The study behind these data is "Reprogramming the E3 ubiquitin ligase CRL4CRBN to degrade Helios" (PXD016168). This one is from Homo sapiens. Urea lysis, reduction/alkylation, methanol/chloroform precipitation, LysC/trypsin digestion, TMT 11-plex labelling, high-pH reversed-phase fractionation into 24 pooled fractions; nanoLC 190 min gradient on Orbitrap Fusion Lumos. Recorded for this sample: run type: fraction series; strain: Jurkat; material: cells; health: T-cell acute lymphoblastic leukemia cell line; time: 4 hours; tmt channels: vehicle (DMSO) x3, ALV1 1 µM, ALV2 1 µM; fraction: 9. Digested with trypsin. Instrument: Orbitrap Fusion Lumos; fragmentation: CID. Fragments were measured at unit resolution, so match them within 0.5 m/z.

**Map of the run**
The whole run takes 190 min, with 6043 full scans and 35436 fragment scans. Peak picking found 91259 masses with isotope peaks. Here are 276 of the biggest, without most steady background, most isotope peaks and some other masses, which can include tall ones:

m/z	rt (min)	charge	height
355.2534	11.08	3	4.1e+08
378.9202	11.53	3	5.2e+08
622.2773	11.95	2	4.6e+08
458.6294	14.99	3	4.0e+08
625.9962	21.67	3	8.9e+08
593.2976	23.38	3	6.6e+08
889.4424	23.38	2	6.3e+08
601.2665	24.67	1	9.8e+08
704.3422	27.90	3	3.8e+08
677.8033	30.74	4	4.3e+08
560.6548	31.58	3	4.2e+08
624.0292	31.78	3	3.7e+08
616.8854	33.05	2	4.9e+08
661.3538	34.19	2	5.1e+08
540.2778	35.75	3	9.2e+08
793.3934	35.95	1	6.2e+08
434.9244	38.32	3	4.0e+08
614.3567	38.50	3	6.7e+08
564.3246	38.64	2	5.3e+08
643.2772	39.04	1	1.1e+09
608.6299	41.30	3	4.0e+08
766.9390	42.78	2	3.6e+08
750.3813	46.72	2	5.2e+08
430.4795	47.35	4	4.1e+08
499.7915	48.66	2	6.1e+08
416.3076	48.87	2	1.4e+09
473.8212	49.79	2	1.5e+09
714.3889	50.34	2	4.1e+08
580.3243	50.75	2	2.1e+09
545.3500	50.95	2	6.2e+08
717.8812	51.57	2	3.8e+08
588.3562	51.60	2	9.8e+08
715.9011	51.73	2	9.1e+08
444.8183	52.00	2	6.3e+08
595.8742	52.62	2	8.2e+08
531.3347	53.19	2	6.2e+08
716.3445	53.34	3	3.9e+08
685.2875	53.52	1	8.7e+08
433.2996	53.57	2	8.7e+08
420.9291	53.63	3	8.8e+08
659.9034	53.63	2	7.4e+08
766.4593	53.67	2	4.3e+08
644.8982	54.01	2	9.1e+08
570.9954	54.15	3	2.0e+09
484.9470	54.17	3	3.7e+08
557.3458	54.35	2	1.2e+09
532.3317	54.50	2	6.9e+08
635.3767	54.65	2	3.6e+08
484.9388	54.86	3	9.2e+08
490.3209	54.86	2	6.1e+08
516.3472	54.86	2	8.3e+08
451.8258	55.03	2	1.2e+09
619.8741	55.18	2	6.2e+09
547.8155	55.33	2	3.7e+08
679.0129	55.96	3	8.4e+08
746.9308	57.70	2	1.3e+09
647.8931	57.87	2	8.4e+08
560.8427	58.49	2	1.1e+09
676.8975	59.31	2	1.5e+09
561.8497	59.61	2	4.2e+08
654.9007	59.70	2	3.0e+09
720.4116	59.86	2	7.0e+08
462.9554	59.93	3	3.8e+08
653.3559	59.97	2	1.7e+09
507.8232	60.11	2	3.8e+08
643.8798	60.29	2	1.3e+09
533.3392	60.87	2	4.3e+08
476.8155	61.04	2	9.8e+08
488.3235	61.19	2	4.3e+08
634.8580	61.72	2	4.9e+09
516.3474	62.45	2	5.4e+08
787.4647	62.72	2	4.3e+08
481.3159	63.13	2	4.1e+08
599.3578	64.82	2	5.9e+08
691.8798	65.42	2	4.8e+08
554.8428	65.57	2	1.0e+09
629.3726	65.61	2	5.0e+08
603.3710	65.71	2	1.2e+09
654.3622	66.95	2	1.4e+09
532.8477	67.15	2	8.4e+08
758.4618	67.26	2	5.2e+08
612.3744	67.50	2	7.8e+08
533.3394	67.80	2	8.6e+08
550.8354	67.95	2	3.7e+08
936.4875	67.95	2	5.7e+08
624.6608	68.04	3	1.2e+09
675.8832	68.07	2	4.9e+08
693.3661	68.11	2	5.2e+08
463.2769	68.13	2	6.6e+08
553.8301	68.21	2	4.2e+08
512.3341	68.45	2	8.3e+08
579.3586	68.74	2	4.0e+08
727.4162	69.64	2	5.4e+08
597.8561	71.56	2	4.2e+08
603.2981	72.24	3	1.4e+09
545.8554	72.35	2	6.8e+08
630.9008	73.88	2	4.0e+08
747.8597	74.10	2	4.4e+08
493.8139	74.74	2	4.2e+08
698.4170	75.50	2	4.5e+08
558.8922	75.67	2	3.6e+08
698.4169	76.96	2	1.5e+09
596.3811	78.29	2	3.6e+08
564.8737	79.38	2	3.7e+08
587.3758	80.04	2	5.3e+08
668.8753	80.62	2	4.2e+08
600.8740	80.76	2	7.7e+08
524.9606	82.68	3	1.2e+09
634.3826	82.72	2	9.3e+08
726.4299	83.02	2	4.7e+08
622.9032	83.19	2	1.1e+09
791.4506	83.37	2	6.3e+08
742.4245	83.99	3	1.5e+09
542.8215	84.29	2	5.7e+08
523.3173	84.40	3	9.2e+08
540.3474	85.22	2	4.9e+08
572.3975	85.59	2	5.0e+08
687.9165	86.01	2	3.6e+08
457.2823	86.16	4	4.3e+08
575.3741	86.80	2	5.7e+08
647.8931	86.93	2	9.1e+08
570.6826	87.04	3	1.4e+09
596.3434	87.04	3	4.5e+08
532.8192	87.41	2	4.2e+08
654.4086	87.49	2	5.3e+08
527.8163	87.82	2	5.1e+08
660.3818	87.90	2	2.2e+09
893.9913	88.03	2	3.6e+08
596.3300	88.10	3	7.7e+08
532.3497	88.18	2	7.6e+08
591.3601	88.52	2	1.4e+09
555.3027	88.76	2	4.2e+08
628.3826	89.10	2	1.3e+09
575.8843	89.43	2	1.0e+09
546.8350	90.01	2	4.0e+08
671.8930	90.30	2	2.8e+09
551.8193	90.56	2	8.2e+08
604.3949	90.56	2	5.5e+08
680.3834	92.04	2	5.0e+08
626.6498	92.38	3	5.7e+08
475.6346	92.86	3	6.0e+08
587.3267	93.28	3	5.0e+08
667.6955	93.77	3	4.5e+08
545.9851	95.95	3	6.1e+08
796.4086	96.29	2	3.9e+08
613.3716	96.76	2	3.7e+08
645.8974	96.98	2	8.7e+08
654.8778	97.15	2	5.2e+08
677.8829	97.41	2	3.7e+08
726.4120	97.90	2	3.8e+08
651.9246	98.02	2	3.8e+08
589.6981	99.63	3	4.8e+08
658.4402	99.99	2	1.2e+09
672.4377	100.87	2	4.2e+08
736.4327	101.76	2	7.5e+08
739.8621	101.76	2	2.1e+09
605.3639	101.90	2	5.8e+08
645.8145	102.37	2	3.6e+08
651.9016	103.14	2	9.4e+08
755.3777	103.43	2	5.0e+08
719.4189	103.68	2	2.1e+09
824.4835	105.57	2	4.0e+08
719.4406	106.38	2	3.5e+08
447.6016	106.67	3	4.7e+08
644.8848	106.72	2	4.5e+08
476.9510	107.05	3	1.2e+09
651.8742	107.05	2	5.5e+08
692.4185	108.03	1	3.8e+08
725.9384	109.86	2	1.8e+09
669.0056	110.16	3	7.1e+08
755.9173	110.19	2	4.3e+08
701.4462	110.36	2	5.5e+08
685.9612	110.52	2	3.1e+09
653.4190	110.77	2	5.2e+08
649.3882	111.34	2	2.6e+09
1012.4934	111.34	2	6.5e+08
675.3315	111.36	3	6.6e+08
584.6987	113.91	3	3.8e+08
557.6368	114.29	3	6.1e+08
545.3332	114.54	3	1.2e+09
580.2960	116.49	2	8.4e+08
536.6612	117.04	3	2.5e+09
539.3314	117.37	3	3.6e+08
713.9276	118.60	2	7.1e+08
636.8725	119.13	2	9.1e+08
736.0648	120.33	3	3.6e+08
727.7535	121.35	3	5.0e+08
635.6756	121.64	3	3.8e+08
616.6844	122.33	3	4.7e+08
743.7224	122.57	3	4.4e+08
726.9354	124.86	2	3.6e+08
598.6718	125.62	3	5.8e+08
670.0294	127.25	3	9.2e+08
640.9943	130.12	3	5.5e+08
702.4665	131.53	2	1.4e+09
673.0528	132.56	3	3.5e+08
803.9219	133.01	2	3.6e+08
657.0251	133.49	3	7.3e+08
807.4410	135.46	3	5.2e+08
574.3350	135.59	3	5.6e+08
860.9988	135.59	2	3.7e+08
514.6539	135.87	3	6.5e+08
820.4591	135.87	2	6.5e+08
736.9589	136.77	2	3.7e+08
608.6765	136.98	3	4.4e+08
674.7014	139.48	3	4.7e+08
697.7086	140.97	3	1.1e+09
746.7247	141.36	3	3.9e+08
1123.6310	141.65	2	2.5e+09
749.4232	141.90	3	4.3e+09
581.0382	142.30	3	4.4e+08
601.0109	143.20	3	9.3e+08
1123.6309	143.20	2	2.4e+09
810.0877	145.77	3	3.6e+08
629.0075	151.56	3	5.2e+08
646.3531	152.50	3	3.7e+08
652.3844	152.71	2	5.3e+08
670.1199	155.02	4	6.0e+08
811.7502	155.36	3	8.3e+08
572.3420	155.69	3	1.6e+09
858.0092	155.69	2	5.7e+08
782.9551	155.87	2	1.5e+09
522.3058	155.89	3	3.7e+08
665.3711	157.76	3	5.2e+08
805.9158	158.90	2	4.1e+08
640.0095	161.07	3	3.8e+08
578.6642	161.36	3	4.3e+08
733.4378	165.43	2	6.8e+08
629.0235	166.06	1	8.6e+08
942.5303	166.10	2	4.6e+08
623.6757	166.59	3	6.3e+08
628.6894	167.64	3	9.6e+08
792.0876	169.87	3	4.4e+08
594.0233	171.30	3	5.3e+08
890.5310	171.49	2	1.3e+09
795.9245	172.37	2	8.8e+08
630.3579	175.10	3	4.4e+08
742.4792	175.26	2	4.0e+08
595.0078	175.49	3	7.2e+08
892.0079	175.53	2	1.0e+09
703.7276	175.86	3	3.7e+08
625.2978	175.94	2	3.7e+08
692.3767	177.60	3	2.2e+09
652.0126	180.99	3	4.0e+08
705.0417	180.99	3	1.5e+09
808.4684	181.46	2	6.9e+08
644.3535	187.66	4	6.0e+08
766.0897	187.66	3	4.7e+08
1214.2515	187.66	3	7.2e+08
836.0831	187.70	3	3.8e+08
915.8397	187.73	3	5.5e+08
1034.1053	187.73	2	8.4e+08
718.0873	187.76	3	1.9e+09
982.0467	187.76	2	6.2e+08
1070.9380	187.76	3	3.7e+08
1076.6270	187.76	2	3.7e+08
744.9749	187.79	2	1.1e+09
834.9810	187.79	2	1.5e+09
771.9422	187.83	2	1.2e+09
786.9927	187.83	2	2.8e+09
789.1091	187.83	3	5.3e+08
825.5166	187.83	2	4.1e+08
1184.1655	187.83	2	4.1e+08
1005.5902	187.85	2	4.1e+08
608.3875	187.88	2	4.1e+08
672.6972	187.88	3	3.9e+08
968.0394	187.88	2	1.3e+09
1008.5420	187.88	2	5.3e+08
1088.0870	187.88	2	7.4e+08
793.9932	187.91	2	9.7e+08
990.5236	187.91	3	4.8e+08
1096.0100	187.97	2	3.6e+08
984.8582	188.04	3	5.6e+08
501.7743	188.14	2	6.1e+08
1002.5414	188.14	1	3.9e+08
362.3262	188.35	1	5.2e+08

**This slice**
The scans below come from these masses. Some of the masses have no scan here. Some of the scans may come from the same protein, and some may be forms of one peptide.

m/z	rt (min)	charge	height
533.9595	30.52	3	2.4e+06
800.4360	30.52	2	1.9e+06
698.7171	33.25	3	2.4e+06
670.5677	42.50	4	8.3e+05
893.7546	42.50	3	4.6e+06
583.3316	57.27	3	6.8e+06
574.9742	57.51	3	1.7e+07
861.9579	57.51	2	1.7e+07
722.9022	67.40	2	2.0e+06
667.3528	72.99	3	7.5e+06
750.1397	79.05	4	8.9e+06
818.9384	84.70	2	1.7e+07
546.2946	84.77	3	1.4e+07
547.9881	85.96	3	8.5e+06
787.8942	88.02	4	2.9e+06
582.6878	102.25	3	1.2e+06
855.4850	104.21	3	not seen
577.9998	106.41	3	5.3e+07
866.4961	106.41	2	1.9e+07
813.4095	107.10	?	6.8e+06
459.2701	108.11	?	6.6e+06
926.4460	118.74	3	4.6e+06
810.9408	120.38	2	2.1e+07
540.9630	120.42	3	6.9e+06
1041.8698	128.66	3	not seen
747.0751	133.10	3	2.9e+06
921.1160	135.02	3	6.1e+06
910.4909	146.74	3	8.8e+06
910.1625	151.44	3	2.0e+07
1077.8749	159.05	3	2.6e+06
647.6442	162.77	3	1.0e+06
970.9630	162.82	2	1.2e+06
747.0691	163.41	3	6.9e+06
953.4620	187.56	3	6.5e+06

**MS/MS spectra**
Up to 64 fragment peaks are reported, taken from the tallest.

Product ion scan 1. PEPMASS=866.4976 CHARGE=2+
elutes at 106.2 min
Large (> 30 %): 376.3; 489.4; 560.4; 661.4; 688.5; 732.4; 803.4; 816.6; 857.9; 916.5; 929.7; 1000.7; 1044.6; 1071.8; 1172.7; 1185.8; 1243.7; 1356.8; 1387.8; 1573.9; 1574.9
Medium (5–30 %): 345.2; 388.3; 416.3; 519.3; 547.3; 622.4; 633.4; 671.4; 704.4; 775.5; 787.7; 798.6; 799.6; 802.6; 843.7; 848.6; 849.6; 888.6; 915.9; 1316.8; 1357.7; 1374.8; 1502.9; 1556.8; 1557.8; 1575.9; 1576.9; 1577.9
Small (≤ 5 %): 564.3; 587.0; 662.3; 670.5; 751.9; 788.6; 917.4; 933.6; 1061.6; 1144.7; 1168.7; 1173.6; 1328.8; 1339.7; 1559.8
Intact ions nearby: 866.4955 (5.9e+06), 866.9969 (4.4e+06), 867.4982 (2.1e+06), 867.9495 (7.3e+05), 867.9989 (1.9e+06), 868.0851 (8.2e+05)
Ion assignments:
* 345.2 = b1
* 376.3 = y1
* 388.3 = a2
* 416.3 = b2
* 489.4 = y2
* 519.3 = a3
* 547.3 = b3
* 560.4 = y3
* 633.4 = a4
* 661.4 = b4
* 662.3 = b4 iso1
* 670.5 = y4-H2O
* 671.4 = y4-NH3
* 688.5 = y4
* 704.4 = a5
* 732.4 = b5
* 775.5 = a6
* 798.6 = y5-H2O
* 799.6 = y5-NH3
* 803.4 = b6
* 816.6 = y5
* 857.9 = prec-H2O 2+
* 888.6 = a7
* 916.5 = b7
* 917.4 = b7 iso1
* 929.7 = y6
* 1000.7 = y7
* 1044.6 = b8
* 1071.8 = y8
* 1144.7 = a9
* 1168.7 = y9-NH3
* 1172.7 = b9
* 1173.6 = b9 iso1
* 1185.8 = y9
* 1243.7 = b10
* 1316.8 = y10
* 1328.8 = a11
* 1339.7 = b11-NH3
* 1356.8 = b11
* 1357.7 = b11 iso1
* 1387.8 = y11
Rank 1: [+229.1629]-DAMNAAIQQAIK[+229.1629], high
Source protein: Cytoplasmic 60S subunit biogenesis factor ZNF622 (ZNF622, Q969S3)

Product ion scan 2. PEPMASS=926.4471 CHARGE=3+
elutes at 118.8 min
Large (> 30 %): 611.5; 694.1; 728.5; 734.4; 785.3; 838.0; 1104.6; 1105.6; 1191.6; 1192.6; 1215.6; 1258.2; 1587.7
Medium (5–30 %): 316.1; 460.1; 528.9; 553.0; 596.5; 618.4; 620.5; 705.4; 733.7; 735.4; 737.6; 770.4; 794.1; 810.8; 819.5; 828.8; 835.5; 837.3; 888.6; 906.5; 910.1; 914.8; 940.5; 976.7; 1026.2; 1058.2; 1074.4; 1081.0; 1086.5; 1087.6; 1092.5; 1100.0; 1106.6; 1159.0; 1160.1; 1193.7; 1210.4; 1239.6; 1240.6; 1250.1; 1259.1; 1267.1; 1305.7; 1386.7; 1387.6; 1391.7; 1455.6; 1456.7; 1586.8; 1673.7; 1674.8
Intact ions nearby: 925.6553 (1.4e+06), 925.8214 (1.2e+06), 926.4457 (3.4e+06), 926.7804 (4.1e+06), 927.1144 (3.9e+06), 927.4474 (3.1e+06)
Ion assignments:
* 553.0 = y11 2+
* 596.5 = y12 2+
* 618.4 = y6
* 620.5 = b9 2+
* 705.4 = y7
* 734.4 = b4
* 735.4 = b4 iso1
* 770.4 = y15 2+
* 794.1 = b12 2+
* 819.5 = y8
* 837.3 = b13 2+
* 888.6 = y9-H2O
* 906.5 = y9
* 1074.4 = b8-H2O
* 1081.0 = b18 2+
* 1086.5 = y21 2+ or y11-H2O
* 1092.5 = b8
* 1104.6 = y11
* 1105.6 = y11 iso1
* 1191.6 = y12
* 1239.6 = b9
* 1386.7 = b10
* 1387.6 = b10 iso1
* 1391.7 = y14
* 1455.6 = b11-H2O
* 1586.8 = b12
* 1673.7 = b13
* 1674.8 = b13 iso1
Rank 1: [+229.1629]-DM[+15.9949]NQPSSSFFSISPTSNSSATIAR, high
Source protein: Double-stranded RNA-binding protein Staufen homolog 2 (STAU2, Q9NUL3)

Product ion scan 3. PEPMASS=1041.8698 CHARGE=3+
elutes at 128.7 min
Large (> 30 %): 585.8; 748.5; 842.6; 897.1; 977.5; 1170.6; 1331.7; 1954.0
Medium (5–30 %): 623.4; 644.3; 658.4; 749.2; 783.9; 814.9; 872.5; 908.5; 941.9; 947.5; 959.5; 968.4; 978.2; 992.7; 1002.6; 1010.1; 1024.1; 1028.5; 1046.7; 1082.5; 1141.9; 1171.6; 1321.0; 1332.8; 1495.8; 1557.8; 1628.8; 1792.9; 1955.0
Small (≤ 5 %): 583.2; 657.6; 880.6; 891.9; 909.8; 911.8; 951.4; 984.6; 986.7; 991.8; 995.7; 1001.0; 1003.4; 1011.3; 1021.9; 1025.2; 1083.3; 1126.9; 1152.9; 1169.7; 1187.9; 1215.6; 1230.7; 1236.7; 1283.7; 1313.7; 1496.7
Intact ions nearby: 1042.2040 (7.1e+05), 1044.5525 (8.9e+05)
Ion assignments:
* 585.8 = y9 2+
* 644.3 = b4
* 658.4 = y4
* 748.5 = y12 2+
* 783.9 = y13 2+
* 814.9 = b14 2+
* 842.6 = y6
* 872.5 = b6
* 897.1 = y15 2+
* 947.5 = y16 2+
* 959.5 = b7
* 968.4 = b17-H2O 2+
* 977.5 = b17 2+
* 984.6 = y7-H2O
* 1002.6 = y7
* 1028.5 = b8-H2O
* 1046.7 = b8
* 1170.6 = y9
* 1171.6 = y9 iso1
* 1230.7 = b10
* 1283.7 = y10
* 1313.7 = b11-H2O
* 1331.7 = b11
* 1332.8 = b11 iso1
* 1495.8 = y12
* 1496.7 = y12 iso1
* 1557.8 = b13
* 1628.8 = b14
* 1792.9 = y15
* 1954.0 = b17
* 1955.0 = b17 iso1
Rank 1: [+229.1629]-LSVDEVSSPSTPEAPDIPAC[+57.0215]PSPGQK[+229.1629], high
Source protein: DNA replication factor Cdt1 (CDT1, Q9H211)

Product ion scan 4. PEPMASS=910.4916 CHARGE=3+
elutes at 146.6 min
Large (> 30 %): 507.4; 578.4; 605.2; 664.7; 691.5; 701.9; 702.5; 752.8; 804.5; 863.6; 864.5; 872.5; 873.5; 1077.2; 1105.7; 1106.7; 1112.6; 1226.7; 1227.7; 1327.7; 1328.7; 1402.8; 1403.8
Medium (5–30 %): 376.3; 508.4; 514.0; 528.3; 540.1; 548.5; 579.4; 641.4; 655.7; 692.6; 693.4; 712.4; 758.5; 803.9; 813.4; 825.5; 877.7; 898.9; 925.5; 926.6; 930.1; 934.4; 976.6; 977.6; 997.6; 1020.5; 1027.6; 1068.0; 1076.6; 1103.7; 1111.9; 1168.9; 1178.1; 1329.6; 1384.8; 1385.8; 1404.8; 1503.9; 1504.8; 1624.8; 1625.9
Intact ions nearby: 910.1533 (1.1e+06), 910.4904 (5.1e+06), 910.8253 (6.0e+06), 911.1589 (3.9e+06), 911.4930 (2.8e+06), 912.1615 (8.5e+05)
Ion assignments:
* 376.3 = y1
* 507.4 = y2
* 508.4 = y2 iso1
* 514.0 = b8 2+
* 578.4 = y3
* 579.4 = y3 iso1
* 664.7 = b11 2+
* 691.5 = y4
* 692.6 = y4 iso1
* 701.9 = y11 2+
* 752.8 = y12 2+
* 758.5 = b5
* 813.4 = b14 2+
* 863.6 = y6
* 864.5 = y6 iso1
* 872.5 = b6
* 873.5 = b6 iso1
* 877.7 = b15 2+
* 934.4 = b16 2+
* 976.6 = y7
* 977.6 = y7 iso1
* 1020.5 = b18 2+
* 1076.6 = b19 2+
* 1105.7 = y8
* 1106.7 = y8 iso1
* 1168.9 = b21-H2O 2+
* 1226.7 = b10
* 1227.7 = b10 iso1
* 1327.7 = b11
* 1328.7 = b11 iso1
* 1384.8 = y11-H2O
* 1385.8 = y11-NH3
* 1402.8 = y11
* 1503.9 = y12
* 1624.8 = b14
Rank 1: [+229.1629]-SNVNNNPGSITPTVELN[+0.9840]GLAMK[+229.1629], fairly high
Source protein: Double-stranded RNA-binding protein Staufen homolog 2 (STAU2, Q9NUL3)

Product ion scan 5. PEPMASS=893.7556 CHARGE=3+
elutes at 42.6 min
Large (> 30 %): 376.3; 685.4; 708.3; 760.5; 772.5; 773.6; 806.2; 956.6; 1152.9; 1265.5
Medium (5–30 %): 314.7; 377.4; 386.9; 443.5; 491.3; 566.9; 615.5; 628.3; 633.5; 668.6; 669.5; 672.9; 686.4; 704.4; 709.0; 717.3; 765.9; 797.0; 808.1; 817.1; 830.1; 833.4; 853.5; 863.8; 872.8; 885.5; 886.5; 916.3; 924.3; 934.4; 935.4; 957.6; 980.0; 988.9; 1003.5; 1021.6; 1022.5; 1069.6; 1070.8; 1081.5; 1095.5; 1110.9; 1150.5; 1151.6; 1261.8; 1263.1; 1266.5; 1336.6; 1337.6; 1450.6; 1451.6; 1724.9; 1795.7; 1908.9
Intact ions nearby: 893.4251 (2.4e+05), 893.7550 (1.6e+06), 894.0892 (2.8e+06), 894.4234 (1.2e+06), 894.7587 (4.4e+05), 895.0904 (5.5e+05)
Ion assignments:
* 314.7 = y3 2+
* 376.3 = y1
* 377.4 = y1 iso1
* 386.9 = y5 2+
* 443.5 = y6 2+
* 491.3 = y2
* 615.5 = y9 2+
* 628.3 = y3
* 633.5 = b9 2+
* 668.6 = b10 2+
* 685.4 = y4
* 686.4 = y4 iso1
* 704.4 = b4
* 708.3 = y11 2+
* 717.3 = b11-H2O 2+ or b11-NH3 2+
* 772.5 = y5
* 773.6 = y5 iso1
* 797.0 = b12-H2O 2+
* 806.2 = b12 2+
* 830.1 = y13 2+
* 833.4 = b5
* 853.5 = b13-H2O 2+
* 885.5 = y6
* 886.5 = y6 iso1
* 916.3 = b6-H2O
* 924.3 = y15 2+
* 934.4 = b6
* 935.4 = b6 iso1
* 956.6 = y7
* 957.6 = y7 iso1
* 988.9 = y16 2+ or b16-H2O 2+
* 1003.5 = b7-H2O
* 1021.6 = b7
* 1022.5 = b7 iso1
* 1069.6 = y8
* 1070.8 = y8 iso1
* 1110.9 = y18 2+
* 1150.5 = b8
* 1151.6 = b8 iso1
* 1152.9 = b19 2+
* 1265.5 = b9
* 1266.5 = b9 iso1
* 1336.6 = b10
* 1337.6 = b10 iso1
* 1450.6 = b11
Rank 1: [+229.1629]-TEEDETSEDANC[+57.0215]LALSGHDK[+229.1629], high
Source protein: Poly(A) polymerase alpha (PAPOLA, P51003)

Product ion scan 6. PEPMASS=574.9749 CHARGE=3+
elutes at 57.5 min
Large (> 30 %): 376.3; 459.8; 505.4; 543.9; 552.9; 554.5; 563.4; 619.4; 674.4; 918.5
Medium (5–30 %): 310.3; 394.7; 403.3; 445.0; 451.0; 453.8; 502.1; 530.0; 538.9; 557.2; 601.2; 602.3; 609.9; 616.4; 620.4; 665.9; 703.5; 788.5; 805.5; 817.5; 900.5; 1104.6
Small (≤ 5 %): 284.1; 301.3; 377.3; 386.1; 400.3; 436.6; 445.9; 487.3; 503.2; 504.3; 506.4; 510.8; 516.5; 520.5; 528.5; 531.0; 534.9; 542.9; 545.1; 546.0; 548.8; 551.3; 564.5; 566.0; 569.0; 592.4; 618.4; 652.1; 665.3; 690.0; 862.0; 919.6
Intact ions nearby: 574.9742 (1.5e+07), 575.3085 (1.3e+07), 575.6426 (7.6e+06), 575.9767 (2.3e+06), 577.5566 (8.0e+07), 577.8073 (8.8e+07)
Ion assignments:
* 310.3 = y3 2+
* 376.3 = y1
* 377.3 = y1 iso1
* 403.3 = y4 2+
* 451.0 = b7-H2O 2+
* 453.8 = y5 2+
* 459.8 = b7 2+
* 487.3 = y2-H2O
* 505.4 = y2
* 506.4 = y2 iso1
* 510.8 = y6 2+
* 543.9 = b8-H2O 2+
* 552.9 = b8 2+
* 554.5 = y7 2+
* 569.0 = prec-H2O 3+
* 609.9 = b9 2+
* 616.4 = b4
* 619.4 = y3
* 620.4 = y3 iso1
* 674.4 = b10 2+
* 703.5 = b5
* 788.5 = y4-NH3
* 805.5 = y4
* 817.5 = b6
* 900.5 = b7-H2O
* 918.5 = b7
* 919.6 = b7 iso1
* 1104.6 = b8
Rank 1: [+229.1629]-EGSLSNTWNEK[+229.1629], high
Source protein: Protein lin-9 homolog (LIN9, Q5TKA1)

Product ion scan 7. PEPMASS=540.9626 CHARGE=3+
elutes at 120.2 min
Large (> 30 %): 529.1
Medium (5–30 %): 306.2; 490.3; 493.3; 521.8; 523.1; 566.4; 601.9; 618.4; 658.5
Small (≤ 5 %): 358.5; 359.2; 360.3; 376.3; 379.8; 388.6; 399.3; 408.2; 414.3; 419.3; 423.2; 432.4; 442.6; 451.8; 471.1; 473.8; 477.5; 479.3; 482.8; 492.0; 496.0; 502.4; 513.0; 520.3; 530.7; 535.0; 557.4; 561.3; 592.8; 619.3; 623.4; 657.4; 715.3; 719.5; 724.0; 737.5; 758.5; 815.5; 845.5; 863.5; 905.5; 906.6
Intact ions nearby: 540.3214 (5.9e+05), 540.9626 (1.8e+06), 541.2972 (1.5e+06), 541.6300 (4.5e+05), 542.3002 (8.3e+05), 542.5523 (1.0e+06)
Ion assignments:
* 306.2 = y2
* 419.3 = y3
* 423.2 = y9-H2O 2+
* 451.8 = b7 2+
* 490.3 = y4
* 493.3 = b8-H2O 2+
* 502.4 = b8 2+
* 521.8 = b9-H2O 2+
* 561.3 = y5
* 566.4 = b10 2+
* 601.9 = b11 2+
* 618.4 = y6
* 619.3 = y6 iso1
* 657.4 = b4
* 658.5 = b12 2+
* 719.5 = y7
* 724.0 = b13 2+
* 758.5 = b5
Rank 1: [+229.1629]-ALGWTGSTGAALMR, high
Source protein: Cytoplasmic 60S subunit biogenesis factor ZNF622 (ZNF622, Q969S3)

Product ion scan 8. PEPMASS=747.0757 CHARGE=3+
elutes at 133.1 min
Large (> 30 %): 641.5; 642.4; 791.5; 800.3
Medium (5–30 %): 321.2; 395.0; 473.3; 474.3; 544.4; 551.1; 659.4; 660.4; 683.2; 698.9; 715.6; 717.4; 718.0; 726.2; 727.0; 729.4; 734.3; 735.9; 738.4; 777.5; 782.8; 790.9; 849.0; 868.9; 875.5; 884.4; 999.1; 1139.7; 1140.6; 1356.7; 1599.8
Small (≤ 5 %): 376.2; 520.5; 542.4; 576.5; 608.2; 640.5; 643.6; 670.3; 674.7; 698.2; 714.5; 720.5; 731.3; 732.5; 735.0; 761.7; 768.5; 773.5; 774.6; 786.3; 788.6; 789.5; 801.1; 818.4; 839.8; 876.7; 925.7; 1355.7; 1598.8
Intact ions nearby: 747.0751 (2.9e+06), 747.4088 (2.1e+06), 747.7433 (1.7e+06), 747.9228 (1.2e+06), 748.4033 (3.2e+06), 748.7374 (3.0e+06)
Ion assignments:
* 321.2 = y4 2+
* 376.2 = y1
* 473.3 = y2
* 474.3 = y2 iso1
* 544.4 = y3
* 551.1 = y8 2+
* 641.5 = y4
* 642.4 = y4 iso1
* 683.2 = b12 2+
* 726.2 = y11 2+ or b13 2+
* 788.6 = y5
* 790.9 = b14-H2O 2+
* 800.3 = b14 2+
* 868.9 = y14 2+
* 875.5 = y6
* 876.7 = y6 iso1
* 884.4 = b16 2+
* 1139.7 = b10
* 1598.8 = b14
Rank 1: NEFITLAHVNPQSFPAPK[+229.1629], high
Source protein: Poly(A) polymerase alpha (PAPOLA, P51003) (or a close relative)

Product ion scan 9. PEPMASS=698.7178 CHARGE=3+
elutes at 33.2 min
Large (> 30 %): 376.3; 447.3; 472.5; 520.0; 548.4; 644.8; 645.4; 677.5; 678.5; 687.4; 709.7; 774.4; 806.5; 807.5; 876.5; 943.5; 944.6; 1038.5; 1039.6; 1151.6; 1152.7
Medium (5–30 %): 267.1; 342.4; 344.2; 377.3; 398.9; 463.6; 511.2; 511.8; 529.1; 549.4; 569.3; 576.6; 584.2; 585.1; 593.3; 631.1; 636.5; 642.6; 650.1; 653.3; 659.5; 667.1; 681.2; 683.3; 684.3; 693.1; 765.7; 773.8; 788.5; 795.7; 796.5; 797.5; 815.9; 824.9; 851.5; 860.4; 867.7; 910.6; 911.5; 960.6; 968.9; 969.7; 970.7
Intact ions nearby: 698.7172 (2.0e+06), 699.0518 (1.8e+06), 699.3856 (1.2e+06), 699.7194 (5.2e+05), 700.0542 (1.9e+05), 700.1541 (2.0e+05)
Ion assignments:
* 344.2 = b1
* 376.3 = y1
* 377.3 = y1 iso1
* 447.3 = y2
* 520.0 = b7 2+
* 529.1 = y7 2+
* 548.4 = y3
* 549.4 = y3 iso1
* 569.3 = b3
* 576.6 = b8 2+
* 644.8 = b9 2+
* 650.1 = y9 2+
* 677.5 = y4
* 678.5 = y4 iso1
* 683.3 = b4
* 709.7 = b10 2+
* 773.8 = b11 2+
* 796.5 = b5
* 806.5 = y5
* 807.5 = y5 iso1
* 860.4 = b13 2+
* 910.6 = b6
* 943.5 = y6
* 1038.5 = b7
* 1151.6 = b8
Rank 1: [+229.1629]-NPQNLNQIHEETAK[+229.1629], high
Source protein: C2 domain-containing protein 3 (C2CD3, Q4AC94)

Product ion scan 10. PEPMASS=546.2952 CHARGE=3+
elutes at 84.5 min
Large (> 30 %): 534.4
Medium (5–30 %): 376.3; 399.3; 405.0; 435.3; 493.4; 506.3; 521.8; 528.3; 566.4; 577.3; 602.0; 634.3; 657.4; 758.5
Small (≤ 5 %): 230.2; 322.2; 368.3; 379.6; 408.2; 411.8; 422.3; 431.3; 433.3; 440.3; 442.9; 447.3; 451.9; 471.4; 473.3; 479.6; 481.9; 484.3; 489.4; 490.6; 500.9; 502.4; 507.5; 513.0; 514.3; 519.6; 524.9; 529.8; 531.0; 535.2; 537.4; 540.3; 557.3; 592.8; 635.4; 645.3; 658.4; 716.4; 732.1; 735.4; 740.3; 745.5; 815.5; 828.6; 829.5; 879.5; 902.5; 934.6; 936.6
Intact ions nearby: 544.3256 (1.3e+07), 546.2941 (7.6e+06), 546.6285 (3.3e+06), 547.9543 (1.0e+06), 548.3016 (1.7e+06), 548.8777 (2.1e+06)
Compared with scan 7, this peptide measures about 16.00 Da heavier. Recurring here: scan 7's b4, b5, b7 2+, b10 2+ and b11 2+. Moved by the same mass, divided by the ion's charge: scan 7's b13 2+ to 732.1, y2 to 322.2, y3 to 435.3, y4 to 506.3, y5 to 577.3.
Ion assignments:
* 322.2 = y2
* 368.3 = y7 2+
* 435.3 = y3
* 440.3 = y9 2+
* 451.9 = b7 2+
* 493.4 = b8-H2O 2+
* 506.3 = y4
* 521.8 = b9-H2O 2+
* 531.0 = b9 2+
* 566.4 = b10 2+
* 577.3 = y5
* 602.0 = b11 2+
* 634.3 = y6
* 635.4 = y6 iso1
* 657.4 = b4
* 732.1 = b13 2+
* 735.4 = y7
* 758.5 = b5
* 815.5 = b6
Rank 1: [+229.1629]-ALGWTGSTGAALM[+15.9949]R, high
Source protein: Cytoplasmic 60S subunit biogenesis factor ZNF622 (ZNF622, Q969S3)

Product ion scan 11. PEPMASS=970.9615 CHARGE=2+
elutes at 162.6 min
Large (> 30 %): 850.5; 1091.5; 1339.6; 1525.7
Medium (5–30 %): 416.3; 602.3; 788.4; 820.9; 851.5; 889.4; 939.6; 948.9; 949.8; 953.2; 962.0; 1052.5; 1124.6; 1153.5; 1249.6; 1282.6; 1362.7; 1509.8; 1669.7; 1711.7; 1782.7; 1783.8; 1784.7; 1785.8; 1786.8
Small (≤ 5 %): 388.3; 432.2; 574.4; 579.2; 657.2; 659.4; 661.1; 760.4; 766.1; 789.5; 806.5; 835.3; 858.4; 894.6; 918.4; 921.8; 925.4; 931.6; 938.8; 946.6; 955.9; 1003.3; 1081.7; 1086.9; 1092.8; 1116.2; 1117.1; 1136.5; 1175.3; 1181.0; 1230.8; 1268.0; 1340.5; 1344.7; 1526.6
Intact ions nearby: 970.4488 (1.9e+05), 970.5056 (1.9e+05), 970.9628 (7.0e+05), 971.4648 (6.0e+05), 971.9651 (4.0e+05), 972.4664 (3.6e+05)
Ion assignments:
* 388.3 = a1
* 416.3 = b1
* 432.2 = y3
* 574.4 = a2
* 579.2 = y4
* 602.3 = b2
* 659.4 = b3
* 760.4 = a4
* 788.4 = b4
* 789.5 = b4 iso1
* 850.5 = y7
* 851.5 = y7 iso1
* 889.4 = b5
* 962.0 = prec-H2O 2+
* 1052.5 = y9
* 1091.5 = b7
* 1136.5 = y10-NH3
* 1153.5 = y10
* 1249.6 = b9
* 1282.6 = y11
* 1339.6 = y12
* 1340.5 = y12 iso1
* 1344.7 = b10-H2O
* 1362.7 = b10
* 1509.8 = b11
* 1525.7 = y13
* 1526.6 = y13 iso1
* 1669.7 = b12
Rank 1: [+229.1629]-WWGETSDGTLFC[+57.0215]PR, high
Source protein: C2 domain-containing protein 3 (C2CD3, Q4AC94)

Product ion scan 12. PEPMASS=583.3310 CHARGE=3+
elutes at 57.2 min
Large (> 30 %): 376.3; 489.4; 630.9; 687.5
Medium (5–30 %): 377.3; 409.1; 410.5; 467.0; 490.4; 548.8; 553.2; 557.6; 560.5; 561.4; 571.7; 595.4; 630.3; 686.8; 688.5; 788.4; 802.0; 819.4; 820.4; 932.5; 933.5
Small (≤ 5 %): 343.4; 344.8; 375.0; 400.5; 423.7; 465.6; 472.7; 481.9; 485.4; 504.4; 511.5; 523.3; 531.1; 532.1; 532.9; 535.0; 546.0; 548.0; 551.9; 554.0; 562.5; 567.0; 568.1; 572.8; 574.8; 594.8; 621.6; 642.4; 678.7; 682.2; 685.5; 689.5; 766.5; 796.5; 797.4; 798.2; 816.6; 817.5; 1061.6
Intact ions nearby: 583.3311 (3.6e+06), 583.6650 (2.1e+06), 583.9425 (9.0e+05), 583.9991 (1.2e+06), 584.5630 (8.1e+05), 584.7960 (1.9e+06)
Compared with scan 1, the neutral mass is about 15.99 Da heavier. The peaks in common include scan 1's y1, y2, y3 and y5. Shifted by that mass: scan 1's b6 to 819.4, b7 to 932.5.
Ion assignments:
* 344.8 = y4 2+
* 376.3 = y1
* 377.3 = y1 iso1
* 410.5 = b6 2+
* 467.0 = b7 2+
* 489.4 = y2
* 490.4 = y2 iso1
* 560.5 = y3
* 561.4 = y3 iso1
* 630.3 = b10 2+
* 816.6 = y5
* 819.4 = b6
* 932.5 = b7
Rank 1: [+229.1629]-DAM[+15.9949]NAAIQQAIK[+229.1629], high
Source protein: Cytoplasmic 60S subunit biogenesis factor ZNF622 (ZNF622, Q969S3)

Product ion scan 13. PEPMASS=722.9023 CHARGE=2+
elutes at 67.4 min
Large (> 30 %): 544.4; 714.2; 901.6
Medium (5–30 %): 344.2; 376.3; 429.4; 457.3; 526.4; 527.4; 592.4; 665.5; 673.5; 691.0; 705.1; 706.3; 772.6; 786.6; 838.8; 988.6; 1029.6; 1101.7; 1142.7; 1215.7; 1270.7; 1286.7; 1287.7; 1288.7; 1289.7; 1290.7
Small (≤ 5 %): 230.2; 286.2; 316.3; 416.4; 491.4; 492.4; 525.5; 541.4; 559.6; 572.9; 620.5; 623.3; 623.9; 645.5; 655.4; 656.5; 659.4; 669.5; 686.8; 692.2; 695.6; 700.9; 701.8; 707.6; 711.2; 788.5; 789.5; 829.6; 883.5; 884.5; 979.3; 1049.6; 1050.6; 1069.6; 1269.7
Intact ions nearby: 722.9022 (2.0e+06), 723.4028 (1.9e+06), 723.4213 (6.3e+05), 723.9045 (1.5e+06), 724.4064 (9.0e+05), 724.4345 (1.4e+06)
Ion assignments:
* 286.2 = y2-NH3
* 316.3 = a1
* 344.2 = b1
* 416.4 = y3
* 429.4 = a2
* 457.3 = b2
* 526.4 = b3-H2O or y4-H2O
* 544.4 = y4 or b3
* 645.5 = a4
* 655.4 = b4-H2O
* 659.4 = y5
* 673.5 = b4
* 714.2 = prec-H2O 2+
* 772.6 = y6
* 786.6 = b5
* 901.6 = y7 or b6
* 988.6 = y8
* 1029.6 = b7
* 1101.7 = y9
* 1142.7 = b8
* 1270.7 = b9
Rank 1: [+229.1629]-NLSELDQIQR, high
Source protein: C2 domain-containing protein 3 (C2CD3, Q4AC94)

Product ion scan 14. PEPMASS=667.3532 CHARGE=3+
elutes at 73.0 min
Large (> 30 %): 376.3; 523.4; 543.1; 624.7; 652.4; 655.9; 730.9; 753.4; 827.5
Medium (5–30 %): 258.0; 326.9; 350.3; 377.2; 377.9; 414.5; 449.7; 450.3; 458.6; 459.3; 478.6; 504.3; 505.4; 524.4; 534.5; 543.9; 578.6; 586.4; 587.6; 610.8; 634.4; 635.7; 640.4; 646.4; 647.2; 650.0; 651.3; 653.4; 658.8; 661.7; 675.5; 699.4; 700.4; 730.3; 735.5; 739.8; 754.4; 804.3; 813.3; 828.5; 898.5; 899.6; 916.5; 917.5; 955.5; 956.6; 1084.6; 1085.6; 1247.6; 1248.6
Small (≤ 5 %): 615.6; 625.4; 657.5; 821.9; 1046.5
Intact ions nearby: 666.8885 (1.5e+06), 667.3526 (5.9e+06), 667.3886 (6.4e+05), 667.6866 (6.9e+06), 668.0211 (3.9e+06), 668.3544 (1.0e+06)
Ion assignments:
* 326.9 = y3 2+
* 350.3 = b4 2+
* 376.3 = y1
* 478.6 = b6 2+
* 505.4 = y2-H2O
* 523.4 = y2 or y6 2+
* 543.1 = b7 2+
* 586.4 = b3
* 587.6 = y7 2+
* 624.7 = b8 2+
* 634.4 = y3-H2O
* 651.3 = y8 2+
* 652.4 = y3
* 653.4 = y3 iso1
* 661.7 = prec-H2O 3+
* 699.4 = b4
* 700.4 = b4 iso1
* 735.5 = y4-H2O
* 739.8 = b10 2+
* 753.4 = y4
* 813.3 = b11 2+
* 827.5 = b5
* 898.5 = y5-H2O
* 916.5 = y5
* 917.5 = y5 iso1
* 955.5 = b6
* 956.6 = b6 iso1
* 1084.6 = b7
* 1247.6 = b8
Rank 1: [+229.1629]-VEQLQQEYTEM[+15.9949]K[+229.1629], high
Source protein: E3 ubiquitin/ISG15 ligase TRIM25 (TRIM25, Q14258)

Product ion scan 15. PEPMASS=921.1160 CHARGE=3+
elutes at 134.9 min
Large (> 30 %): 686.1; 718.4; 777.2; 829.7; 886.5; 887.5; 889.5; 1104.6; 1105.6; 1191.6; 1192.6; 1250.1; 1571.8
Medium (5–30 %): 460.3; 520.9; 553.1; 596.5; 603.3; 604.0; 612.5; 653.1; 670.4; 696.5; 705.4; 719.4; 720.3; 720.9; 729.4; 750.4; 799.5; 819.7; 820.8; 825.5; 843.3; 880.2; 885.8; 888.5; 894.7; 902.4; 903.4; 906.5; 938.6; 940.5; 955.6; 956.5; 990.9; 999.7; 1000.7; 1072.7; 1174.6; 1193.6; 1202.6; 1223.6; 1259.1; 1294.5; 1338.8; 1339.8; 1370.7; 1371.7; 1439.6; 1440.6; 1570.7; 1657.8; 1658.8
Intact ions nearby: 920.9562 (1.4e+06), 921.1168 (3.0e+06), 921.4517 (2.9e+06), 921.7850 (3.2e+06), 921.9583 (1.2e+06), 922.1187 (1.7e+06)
Against scan 2, the neutral mass is about 15.99 Da lighter. Recurring here: that scan's y7, y8, y9, y11, y11 2+, y12 and y12 2+. Shifted by that mass: that scan's b4 to 718.4, b9 to 1223.6, b10 to 1370.7, b12 to 1570.7, b13 to 1657.8.
Ion assignments:
* 460.3 = y4
* 553.1 = y11 2+
* 596.5 = y12 2+
* 653.1 = y13 2+
* 686.1 = b10 2+
* 696.5 = y14 2+
* 705.4 = y7
* 718.4 = b4
* 719.4 = b4 iso1
* 777.2 = b12-H2O 2+
* 819.7 = y8
* 829.7 = b13 2+
* 843.3 = y16 2+
* 902.4 = b6
* 906.5 = y9
* 1072.7 = b18 2+
* 1104.6 = y11
* 1105.6 = y11 iso1
* 1191.6 = y12
* 1192.6 = y12 iso1
* 1223.6 = b9
* 1259.1 = b22 2+
* 1294.5 = b23 2+
* 1370.7 = b10
* 1371.7 = b10 iso1
* 1439.6 = b11-H2O
* 1440.6 = b11-NH3
* 1570.7 = b12
* 1571.8 = b12 iso1
* 1657.8 = b13
Rank 1: [+229.1629]-DMNQPSSSFFSISPTSNSSATIAR, high
Source protein: Double-stranded RNA-binding protein Staufen homolog 2 (STAU2, Q9NUL3)

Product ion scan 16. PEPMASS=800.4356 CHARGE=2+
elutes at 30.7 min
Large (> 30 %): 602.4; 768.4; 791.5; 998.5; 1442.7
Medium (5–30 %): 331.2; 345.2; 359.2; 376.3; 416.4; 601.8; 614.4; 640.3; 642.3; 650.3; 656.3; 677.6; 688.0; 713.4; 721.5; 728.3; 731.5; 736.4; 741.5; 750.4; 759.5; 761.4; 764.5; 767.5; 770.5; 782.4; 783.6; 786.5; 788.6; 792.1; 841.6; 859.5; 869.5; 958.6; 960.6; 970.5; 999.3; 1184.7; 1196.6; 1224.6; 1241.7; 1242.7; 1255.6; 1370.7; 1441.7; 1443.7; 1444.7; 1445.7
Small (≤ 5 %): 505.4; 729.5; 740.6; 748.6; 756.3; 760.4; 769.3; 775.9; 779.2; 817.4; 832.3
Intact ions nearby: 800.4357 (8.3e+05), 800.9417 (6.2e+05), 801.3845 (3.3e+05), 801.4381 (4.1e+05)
Ion assignments:
* 331.2 = a1
* 359.2 = b1
* 376.3 = y1
* 416.4 = b2
* 505.4 = y2
* 602.4 = y3
* 614.4 = a4
* 642.3 = b4
* 713.4 = y4-H2O or a5
* 731.5 = y4
* 741.5 = b5
* 791.5 = prec-H2O 2+
* 841.6 = y5-H2O or a6
* 859.5 = y5
* 869.5 = b6
* 958.6 = y6
* 998.5 = b7
* 999.3 = b7 iso1
* 1184.7 = y8
* 1196.6 = a9
* 1224.6 = b9
* 1241.7 = y9
* 1242.7 = y9 iso1
Rank 1: [+229.1629]-EGPEVQEPEK[+229.1629], high
Source protein: Coiled-coil domain-containing protein 88B (CCDC88B, A6NC98)

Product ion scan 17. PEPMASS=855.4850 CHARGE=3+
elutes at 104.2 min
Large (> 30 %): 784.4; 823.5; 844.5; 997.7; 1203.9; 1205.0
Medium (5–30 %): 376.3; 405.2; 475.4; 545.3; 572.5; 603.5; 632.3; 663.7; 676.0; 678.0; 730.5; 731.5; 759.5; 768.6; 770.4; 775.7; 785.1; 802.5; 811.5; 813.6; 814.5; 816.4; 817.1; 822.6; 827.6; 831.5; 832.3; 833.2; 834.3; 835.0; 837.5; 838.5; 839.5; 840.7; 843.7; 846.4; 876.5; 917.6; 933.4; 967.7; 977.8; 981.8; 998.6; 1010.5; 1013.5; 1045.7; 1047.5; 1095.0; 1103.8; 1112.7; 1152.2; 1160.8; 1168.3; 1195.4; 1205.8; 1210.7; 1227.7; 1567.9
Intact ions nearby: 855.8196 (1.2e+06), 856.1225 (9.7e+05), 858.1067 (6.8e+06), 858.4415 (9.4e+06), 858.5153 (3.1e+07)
Ion assignments:
* 376.3 = y1
* 475.4 = y2
* 545.3 = b3
* 603.5 = y3
* 632.3 = b4
* 678.0 = y8 2+
* 759.5 = y9 2+
* 775.7 = b10-H2O 2+
* 784.4 = b10 2+
* 802.5 = b6
* 813.6 = y5
* 814.5 = y5 iso1
* 876.5 = b12 2+
* 917.6 = y12 2+
* 933.4 = b7
* 981.8 = b14 2+
* 997.7 = y7
* 998.6 = y7 iso1
* 1010.5 = y14 2+
* 1045.7 = b15 2+
* 1047.5 = b8
* 1103.8 = y16 2+
* 1210.7 = b9
* 1567.9 = b10
Rank 1: [+229.1629]-EGESVAMNYK[+229.1629]PSPLQVK[+229.1629], high
Source protein: Protein FAM219A (FAM219A, Q8IW50)

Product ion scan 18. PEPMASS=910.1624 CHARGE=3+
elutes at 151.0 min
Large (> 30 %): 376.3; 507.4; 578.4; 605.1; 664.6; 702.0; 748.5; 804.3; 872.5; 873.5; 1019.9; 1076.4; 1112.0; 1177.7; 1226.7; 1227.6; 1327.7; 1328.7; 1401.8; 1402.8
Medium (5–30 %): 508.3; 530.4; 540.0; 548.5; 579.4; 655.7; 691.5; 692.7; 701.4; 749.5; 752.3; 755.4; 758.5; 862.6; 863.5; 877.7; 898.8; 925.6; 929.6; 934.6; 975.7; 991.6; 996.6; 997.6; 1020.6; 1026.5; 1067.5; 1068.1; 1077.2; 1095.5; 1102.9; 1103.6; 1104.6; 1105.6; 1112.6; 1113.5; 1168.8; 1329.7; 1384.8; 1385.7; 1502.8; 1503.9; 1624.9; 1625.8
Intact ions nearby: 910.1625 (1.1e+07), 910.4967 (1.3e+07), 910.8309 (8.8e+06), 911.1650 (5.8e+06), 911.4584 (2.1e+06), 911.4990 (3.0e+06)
Compared with scan 4, the neutral mass is about 0.99 Da lighter. Recurring here: scan 4's b14, b15 2+, b19 2+, y1, y2, y3, y4 and y12 2+.
Ion assignments:
* 376.3 = y1
* 507.4 = y2
* 508.3 = y2 iso1
* 530.4 = b3
* 578.4 = y3
* 579.4 = y3 iso1
* 664.6 = b11 2+
* 691.5 = y4
* 692.7 = y11-H2O 2+
* 701.4 = y11 2+
* 748.5 = y5
* 749.5 = y5 iso1
* 752.3 = y12 2+
* 758.5 = b5
* 862.6 = y6
* 863.5 = y6 iso1
* 872.5 = b6
* 873.5 = b6 iso1
* 877.7 = b15 2+
* 975.7 = y7
* 1019.9 = b18 2+
* 1026.5 = b8
* 1076.4 = b19 2+
* 1095.5 = b9-H2O
* 1104.6 = y8
* 1105.6 = y8 iso1
* 1112.0 = b20 2+
* 1226.7 = b10
* 1227.6 = b10 iso1
* 1327.7 = b11
* 1328.7 = b11 iso1
* 1384.8 = y11-NH3
* 1385.7 = y11-NH3 iso1
* 1401.8 = y11
* 1502.8 = y12
* 1503.9 = y12 iso1
* 1624.9 = b14
Rank 1: [+229.1629]-SNVNNNPGSITPTVELNGLAMK[+229.1629], high
Source protein: Double-stranded RNA-binding protein Staufen homolog 2 (STAU2, Q9NUL3)

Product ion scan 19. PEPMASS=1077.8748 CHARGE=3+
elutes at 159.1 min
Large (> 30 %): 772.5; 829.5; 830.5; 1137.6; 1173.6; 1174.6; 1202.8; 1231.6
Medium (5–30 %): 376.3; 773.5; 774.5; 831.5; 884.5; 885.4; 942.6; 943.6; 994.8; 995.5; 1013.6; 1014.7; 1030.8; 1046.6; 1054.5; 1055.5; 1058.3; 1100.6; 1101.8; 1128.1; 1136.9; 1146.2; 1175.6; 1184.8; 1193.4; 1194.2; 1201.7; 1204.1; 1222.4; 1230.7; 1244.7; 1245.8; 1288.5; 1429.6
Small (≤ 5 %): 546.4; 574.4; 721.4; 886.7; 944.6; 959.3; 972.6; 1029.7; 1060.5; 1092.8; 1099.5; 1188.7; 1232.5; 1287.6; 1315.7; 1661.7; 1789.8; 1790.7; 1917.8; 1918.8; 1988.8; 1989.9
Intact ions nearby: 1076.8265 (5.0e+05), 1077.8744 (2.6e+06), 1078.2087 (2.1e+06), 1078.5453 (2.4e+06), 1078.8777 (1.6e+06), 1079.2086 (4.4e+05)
Ion assignments:
* 376.3 = y1
* 574.4 = b3
* 721.4 = b4
* 772.5 = y5
* 773.5 = y5 iso1
* 829.5 = y6
* 830.5 = y6 iso1
* 884.5 = b5
* 885.4 = b5 iso1
* 942.6 = y7
* 972.6 = y18-H2O 2+
* 994.8 = b16 2+
* 1013.6 = y8
* 1054.5 = b7-H2O
* 1055.5 = b7-NH3
* 1100.6 = y9
* 1173.6 = b8
* 1174.6 = y22 2+
* 1230.7 = b22 2+
* 1244.7 = y11
* 1315.7 = y12
Rank 1: [+229.1629]-VMNFYSTTPC[+57.0215]ETGAQAGSSAIGPEGLK[+229.1629], high
Source protein: Alsin (ALS2, Q96Q42)

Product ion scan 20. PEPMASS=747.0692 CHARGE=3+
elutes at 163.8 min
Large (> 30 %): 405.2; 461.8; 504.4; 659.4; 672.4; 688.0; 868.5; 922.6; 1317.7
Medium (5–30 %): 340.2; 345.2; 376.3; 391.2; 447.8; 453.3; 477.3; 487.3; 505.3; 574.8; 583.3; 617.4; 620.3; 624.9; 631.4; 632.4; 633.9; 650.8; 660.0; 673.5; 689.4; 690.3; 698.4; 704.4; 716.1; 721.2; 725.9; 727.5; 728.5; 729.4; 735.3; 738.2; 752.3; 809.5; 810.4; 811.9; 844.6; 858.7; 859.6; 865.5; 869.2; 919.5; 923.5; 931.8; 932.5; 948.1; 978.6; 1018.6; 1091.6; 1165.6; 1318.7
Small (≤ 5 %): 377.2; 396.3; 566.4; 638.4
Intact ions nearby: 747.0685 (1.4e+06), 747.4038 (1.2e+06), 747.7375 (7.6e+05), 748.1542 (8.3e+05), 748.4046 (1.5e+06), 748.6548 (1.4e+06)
Ion assignments:
* 345.2 = b1
* 405.2 = b5 2+
* 461.8 = b6 2+
* 574.8 = b8 2+
* 620.3 = y5-H2O
* 631.4 = b9 2+
* 638.4 = y5
* 659.4 = y11 2+
* 672.4 = b4
* 673.5 = b4 iso1
* 688.0 = b10 2+
* 716.1 = y12 2+
* 752.3 = y6
* 809.5 = b5
* 810.4 = b5 iso1
* 858.7 = b13 2+
* 865.5 = y7
* 922.6 = b6
* 923.5 = b6 iso1
* 948.1 = y16 2+
* 978.6 = y8
* 1091.6 = y9
* 1317.7 = y11
* 1318.7 = y11 iso1
Rank 1: [+229.1629]-DPTEHIPEIILNNFTTR, high
Source protein: Ribosome production factor 1 (RPF1, Q9H9Y2)

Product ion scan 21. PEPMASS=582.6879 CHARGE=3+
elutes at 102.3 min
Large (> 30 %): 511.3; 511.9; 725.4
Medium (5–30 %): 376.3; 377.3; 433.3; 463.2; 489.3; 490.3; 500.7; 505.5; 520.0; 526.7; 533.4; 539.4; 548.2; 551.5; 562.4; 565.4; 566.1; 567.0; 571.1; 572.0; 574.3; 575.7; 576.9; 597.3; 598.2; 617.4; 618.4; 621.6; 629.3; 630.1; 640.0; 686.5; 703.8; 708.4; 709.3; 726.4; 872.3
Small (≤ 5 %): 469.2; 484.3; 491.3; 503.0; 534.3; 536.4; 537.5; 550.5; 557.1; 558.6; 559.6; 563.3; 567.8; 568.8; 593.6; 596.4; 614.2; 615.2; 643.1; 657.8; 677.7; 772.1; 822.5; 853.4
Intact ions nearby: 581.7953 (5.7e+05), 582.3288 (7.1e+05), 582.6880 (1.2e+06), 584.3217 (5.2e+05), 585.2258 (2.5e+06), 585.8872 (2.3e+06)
Ion assignments:
* 376.3 = y1
* 377.3 = y1 iso1
* 463.2 = y6 2+
* 469.2 = b4
* 489.3 = y2
* 490.3 = y2 iso1
* 511.3 = y7 2+
* 565.4 = b10 2+
* 575.7 = y8 2+
* 576.9 = prec-H2O 3+
* 597.3 = b5
* 617.4 = y3
* 725.4 = b6
* 822.5 = b7
Rank 1: INLQQQPPPLQIK[+229.1629], high
Source protein: TOX high mobility group box family member 4 (TOX4, O94842)

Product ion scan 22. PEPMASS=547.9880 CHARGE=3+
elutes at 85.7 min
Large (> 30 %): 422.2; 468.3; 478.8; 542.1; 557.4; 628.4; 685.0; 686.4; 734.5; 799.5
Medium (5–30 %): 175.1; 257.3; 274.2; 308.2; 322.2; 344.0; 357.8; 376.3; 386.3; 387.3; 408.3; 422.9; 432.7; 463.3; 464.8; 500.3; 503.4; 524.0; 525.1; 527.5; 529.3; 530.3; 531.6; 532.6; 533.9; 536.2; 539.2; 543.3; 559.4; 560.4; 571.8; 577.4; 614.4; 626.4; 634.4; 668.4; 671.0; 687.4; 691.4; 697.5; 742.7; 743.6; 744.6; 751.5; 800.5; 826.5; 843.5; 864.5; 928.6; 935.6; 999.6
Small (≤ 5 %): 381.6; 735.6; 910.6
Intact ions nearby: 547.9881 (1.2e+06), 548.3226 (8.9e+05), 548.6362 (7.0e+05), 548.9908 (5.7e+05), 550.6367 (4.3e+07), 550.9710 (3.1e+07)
Ion assignments:
* 175.1 = y1
* 274.2 = y2
* 322.2 = b3 2+
* 344.0 = y6 2+
* 357.8 = b4 2+
* 386.3 = b1
* 387.3 = y3
* 422.2 = b5 2+
* 464.8 = y8 2+
* 478.8 = b6 2+
* 542.1 = prec-H2O 3+
* 557.4 = y5
* 571.8 = b8 2+
* 626.4 = b3-NH3
* 628.4 = b9 2+
* 668.4 = y6-H2O
* 685.0 = b10 2+
* 686.4 = y6
* 687.4 = y6 iso1
* 697.5 = b4-NH3
* 734.5 = b11 2+
* 799.5 = y7
* 800.5 = y7 iso1
* 826.5 = b5-NH3
* 843.5 = b5
* 910.6 = y8-H2O
* 928.6 = y8
* 999.6 = y9
Rank 1: [+229.1629]-RQEAELEGLLVR, high
Source protein: Coiled-coil domain-containing protein 88B (CCDC88B, A6NC98)

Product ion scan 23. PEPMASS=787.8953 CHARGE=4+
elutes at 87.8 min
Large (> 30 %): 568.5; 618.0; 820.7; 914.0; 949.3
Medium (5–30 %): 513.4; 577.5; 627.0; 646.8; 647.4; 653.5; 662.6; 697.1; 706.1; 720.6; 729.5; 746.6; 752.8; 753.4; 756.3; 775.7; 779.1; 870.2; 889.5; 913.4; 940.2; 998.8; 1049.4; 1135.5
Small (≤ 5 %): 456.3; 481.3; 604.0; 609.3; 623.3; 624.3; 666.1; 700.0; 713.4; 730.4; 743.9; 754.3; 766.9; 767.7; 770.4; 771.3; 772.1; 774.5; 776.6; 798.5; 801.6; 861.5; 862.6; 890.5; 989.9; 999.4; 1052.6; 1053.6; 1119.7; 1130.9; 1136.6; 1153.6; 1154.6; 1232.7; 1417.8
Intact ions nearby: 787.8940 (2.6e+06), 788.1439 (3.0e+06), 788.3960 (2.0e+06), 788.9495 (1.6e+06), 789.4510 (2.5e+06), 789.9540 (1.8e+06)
Ion assignments:
* 513.4 = b3
* 577.5 = b8 2+
* 627.0 = b9 2+ or y16-H2O 3+
* 662.6 = b10 2+
* 720.6 = y11 2+
* 729.5 = b5
* 730.4 = b5 iso1
* 746.6 = b12-H2O 2+
* 820.7 = y13 2+
* 870.2 = y14 2+
* 889.5 = b6
* 890.5 = b6 iso1
* 913.4 = y15 2+
* 949.3 = y16 2+
* 998.8 = y17 2+
* 1049.4 = y18 2+
* 1052.6 = b7
* 1053.6 = b7 iso1
* 1130.9 = y19 2+
* 1135.5 = b8-H2O
* 1136.6 = b8-H2O iso1
* 1153.6 = b8
* 1154.6 = b8 iso1
Rank 1: [+229.1629]-VALSEC[+57.0215]YTVASVAEM[+15.9949]PQNYRPHPQR, fairly high
Source protein: E3 ubiquitin/ISG15 ligase TRIM25 (TRIM25, Q14258)

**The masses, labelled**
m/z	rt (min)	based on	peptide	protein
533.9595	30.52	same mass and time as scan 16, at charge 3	[+229.1629]-EGPEVQEPEK[+229.1629]	CCDC88B
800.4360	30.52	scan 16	[+229.1629]-EGPEVQEPEK[+229.1629]	CCDC88B
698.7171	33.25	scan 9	[+229.1629]-NPQNLNQIHEETAK[+229.1629]	C2CD3
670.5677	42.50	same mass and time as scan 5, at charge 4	[+229.1629]-TEEDETSEDANC[+57.0215]LALSGHDK[+229.1629]	PAPOLA
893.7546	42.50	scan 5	[+229.1629]-TEEDETSEDANC[+57.0215]LALSGHDK[+229.1629]	PAPOLA
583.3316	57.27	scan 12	[+229.1629]-DAM[+15.9949]NAAIQQAIK[+229.1629]	ZNF622
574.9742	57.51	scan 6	[+229.1629]-EGSLSNTWNEK[+229.1629]	LIN9
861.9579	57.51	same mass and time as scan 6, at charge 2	[+229.1629]-EGSLSNTWNEK[+229.1629]	LIN9
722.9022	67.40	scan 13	[+229.1629]-NLSELDQIQR	C2CD3
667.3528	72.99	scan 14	[+229.1629]-VEQLQQEYTEM[+15.9949]K[+229.1629]	TRIM25
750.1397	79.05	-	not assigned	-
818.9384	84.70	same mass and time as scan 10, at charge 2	[+229.1629]-ALGWTGSTGAALM[+15.9949]R	ZNF622
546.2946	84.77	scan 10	[+229.1629]-ALGWTGSTGAALM[+15.9949]R	ZNF622
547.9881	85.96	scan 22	[+229.1629]-RQEAELEGLLVR	CCDC88B
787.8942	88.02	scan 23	[+229.1629]-VALSEC[+57.0215]YTVASVAEM[+15.9949]PQNYRPHPQR	TRIM25
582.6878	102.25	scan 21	INLQQQPPPLQIK[+229.1629]	TOX4
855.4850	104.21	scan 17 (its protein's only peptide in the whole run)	[+229.1629]-EGESVAMNYK[+229.1629]PSPLQVK[+229.1629]	FAM219A (rests on one peptide)
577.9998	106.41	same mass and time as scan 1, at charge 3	[+229.1629]-DAMNAAIQQAIK[+229.1629]	ZNF622
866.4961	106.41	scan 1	[+229.1629]-DAMNAAIQQAIK[+229.1629]	ZNF622
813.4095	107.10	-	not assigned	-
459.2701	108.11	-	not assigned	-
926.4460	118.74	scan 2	[+229.1629]-DM[+15.9949]NQPSSSFFSISPTSNSSATIAR	STAU2
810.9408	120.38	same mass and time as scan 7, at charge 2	[+229.1629]-ALGWTGSTGAALMR	ZNF622
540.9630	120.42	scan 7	[+229.1629]-ALGWTGSTGAALMR	ZNF622
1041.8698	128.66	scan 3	[+229.1629]-LSVDEVSSPSTPEAPDIPAC[+57.0215]PSPGQK[+229.1629]	CDT1
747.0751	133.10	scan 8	NEFITLAHVNPQSFPAPK[+229.1629]	PAPOLA (or a close relative)
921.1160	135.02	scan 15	[+229.1629]-DMNQPSSSFFSISPTSNSSATIAR	STAU2
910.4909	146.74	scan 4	[+229.1629]-SNVNNNPGSITPTVELN[+0.9840]GLAMK[+229.1629]	STAU2
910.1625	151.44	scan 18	[+229.1629]-SNVNNNPGSITPTVELNGLAMK[+229.1629]	STAU2
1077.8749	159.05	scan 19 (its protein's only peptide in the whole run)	[+229.1629]-VMNFYSTTPC[+57.0215]ETGAQAGSSAIGPEGLK[+229.1629]	ALS2 (rests on one peptide)
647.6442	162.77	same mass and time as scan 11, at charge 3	[+229.1629]-WWGETSDGTLFC[+57.0215]PR	C2CD3
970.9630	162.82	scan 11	[+229.1629]-WWGETSDGTLFC[+57.0215]PR	C2CD3
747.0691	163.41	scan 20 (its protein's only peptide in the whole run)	[+229.1629]-DPTEHIPEIILNNFTTR	RPF1 (rests on one peptide)
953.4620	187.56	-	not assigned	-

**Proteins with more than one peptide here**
- Scans 1, 7, 10 and 12: 2 peptides of Cytoplasmic 60S subunit biogenesis factor ZNF622 (ZNF622, Q969S3). These scans cover residues 126-137 and 428-441 of its 477 residues.
- Scans 2, 4, 15 and 18: 2 peptides of Double-stranded RNA-binding protein Staufen homolog 2 (STAU2, Q9NUL3). These scans cover residues 85-106 and 443-466 of its 570 residues.
- Scans 5 and 8: 2 peptides of Poly(A) polymerase alpha (PAPOLA, P51003). These scans cover residues 408-425 and 666-685 of its 745 residues. 1 of the peptides could also come from a close relative.
- Scans 9, 11 and 13: 3 peptides of C2 domain-containing protein 3 (C2CD3, Q4AC94). These scans cover residues 65-78, 745-758 and 1889-1898 of its 2353 residues.
- Scans 14 and 23: 2 peptides of E3 ubiquitin/ISG15 ligase TRIM25 (TRIM25, Q14258). These scans cover residues 238-249 and 470-494 of its 630 residues.
- Scans 16 and 22: 2 peptides of Coiled-coil domain-containing protein 88B (CCDC88B, A6NC98). These scans cover residues 1087-1098 and 1458-1467 of its 1476 residues.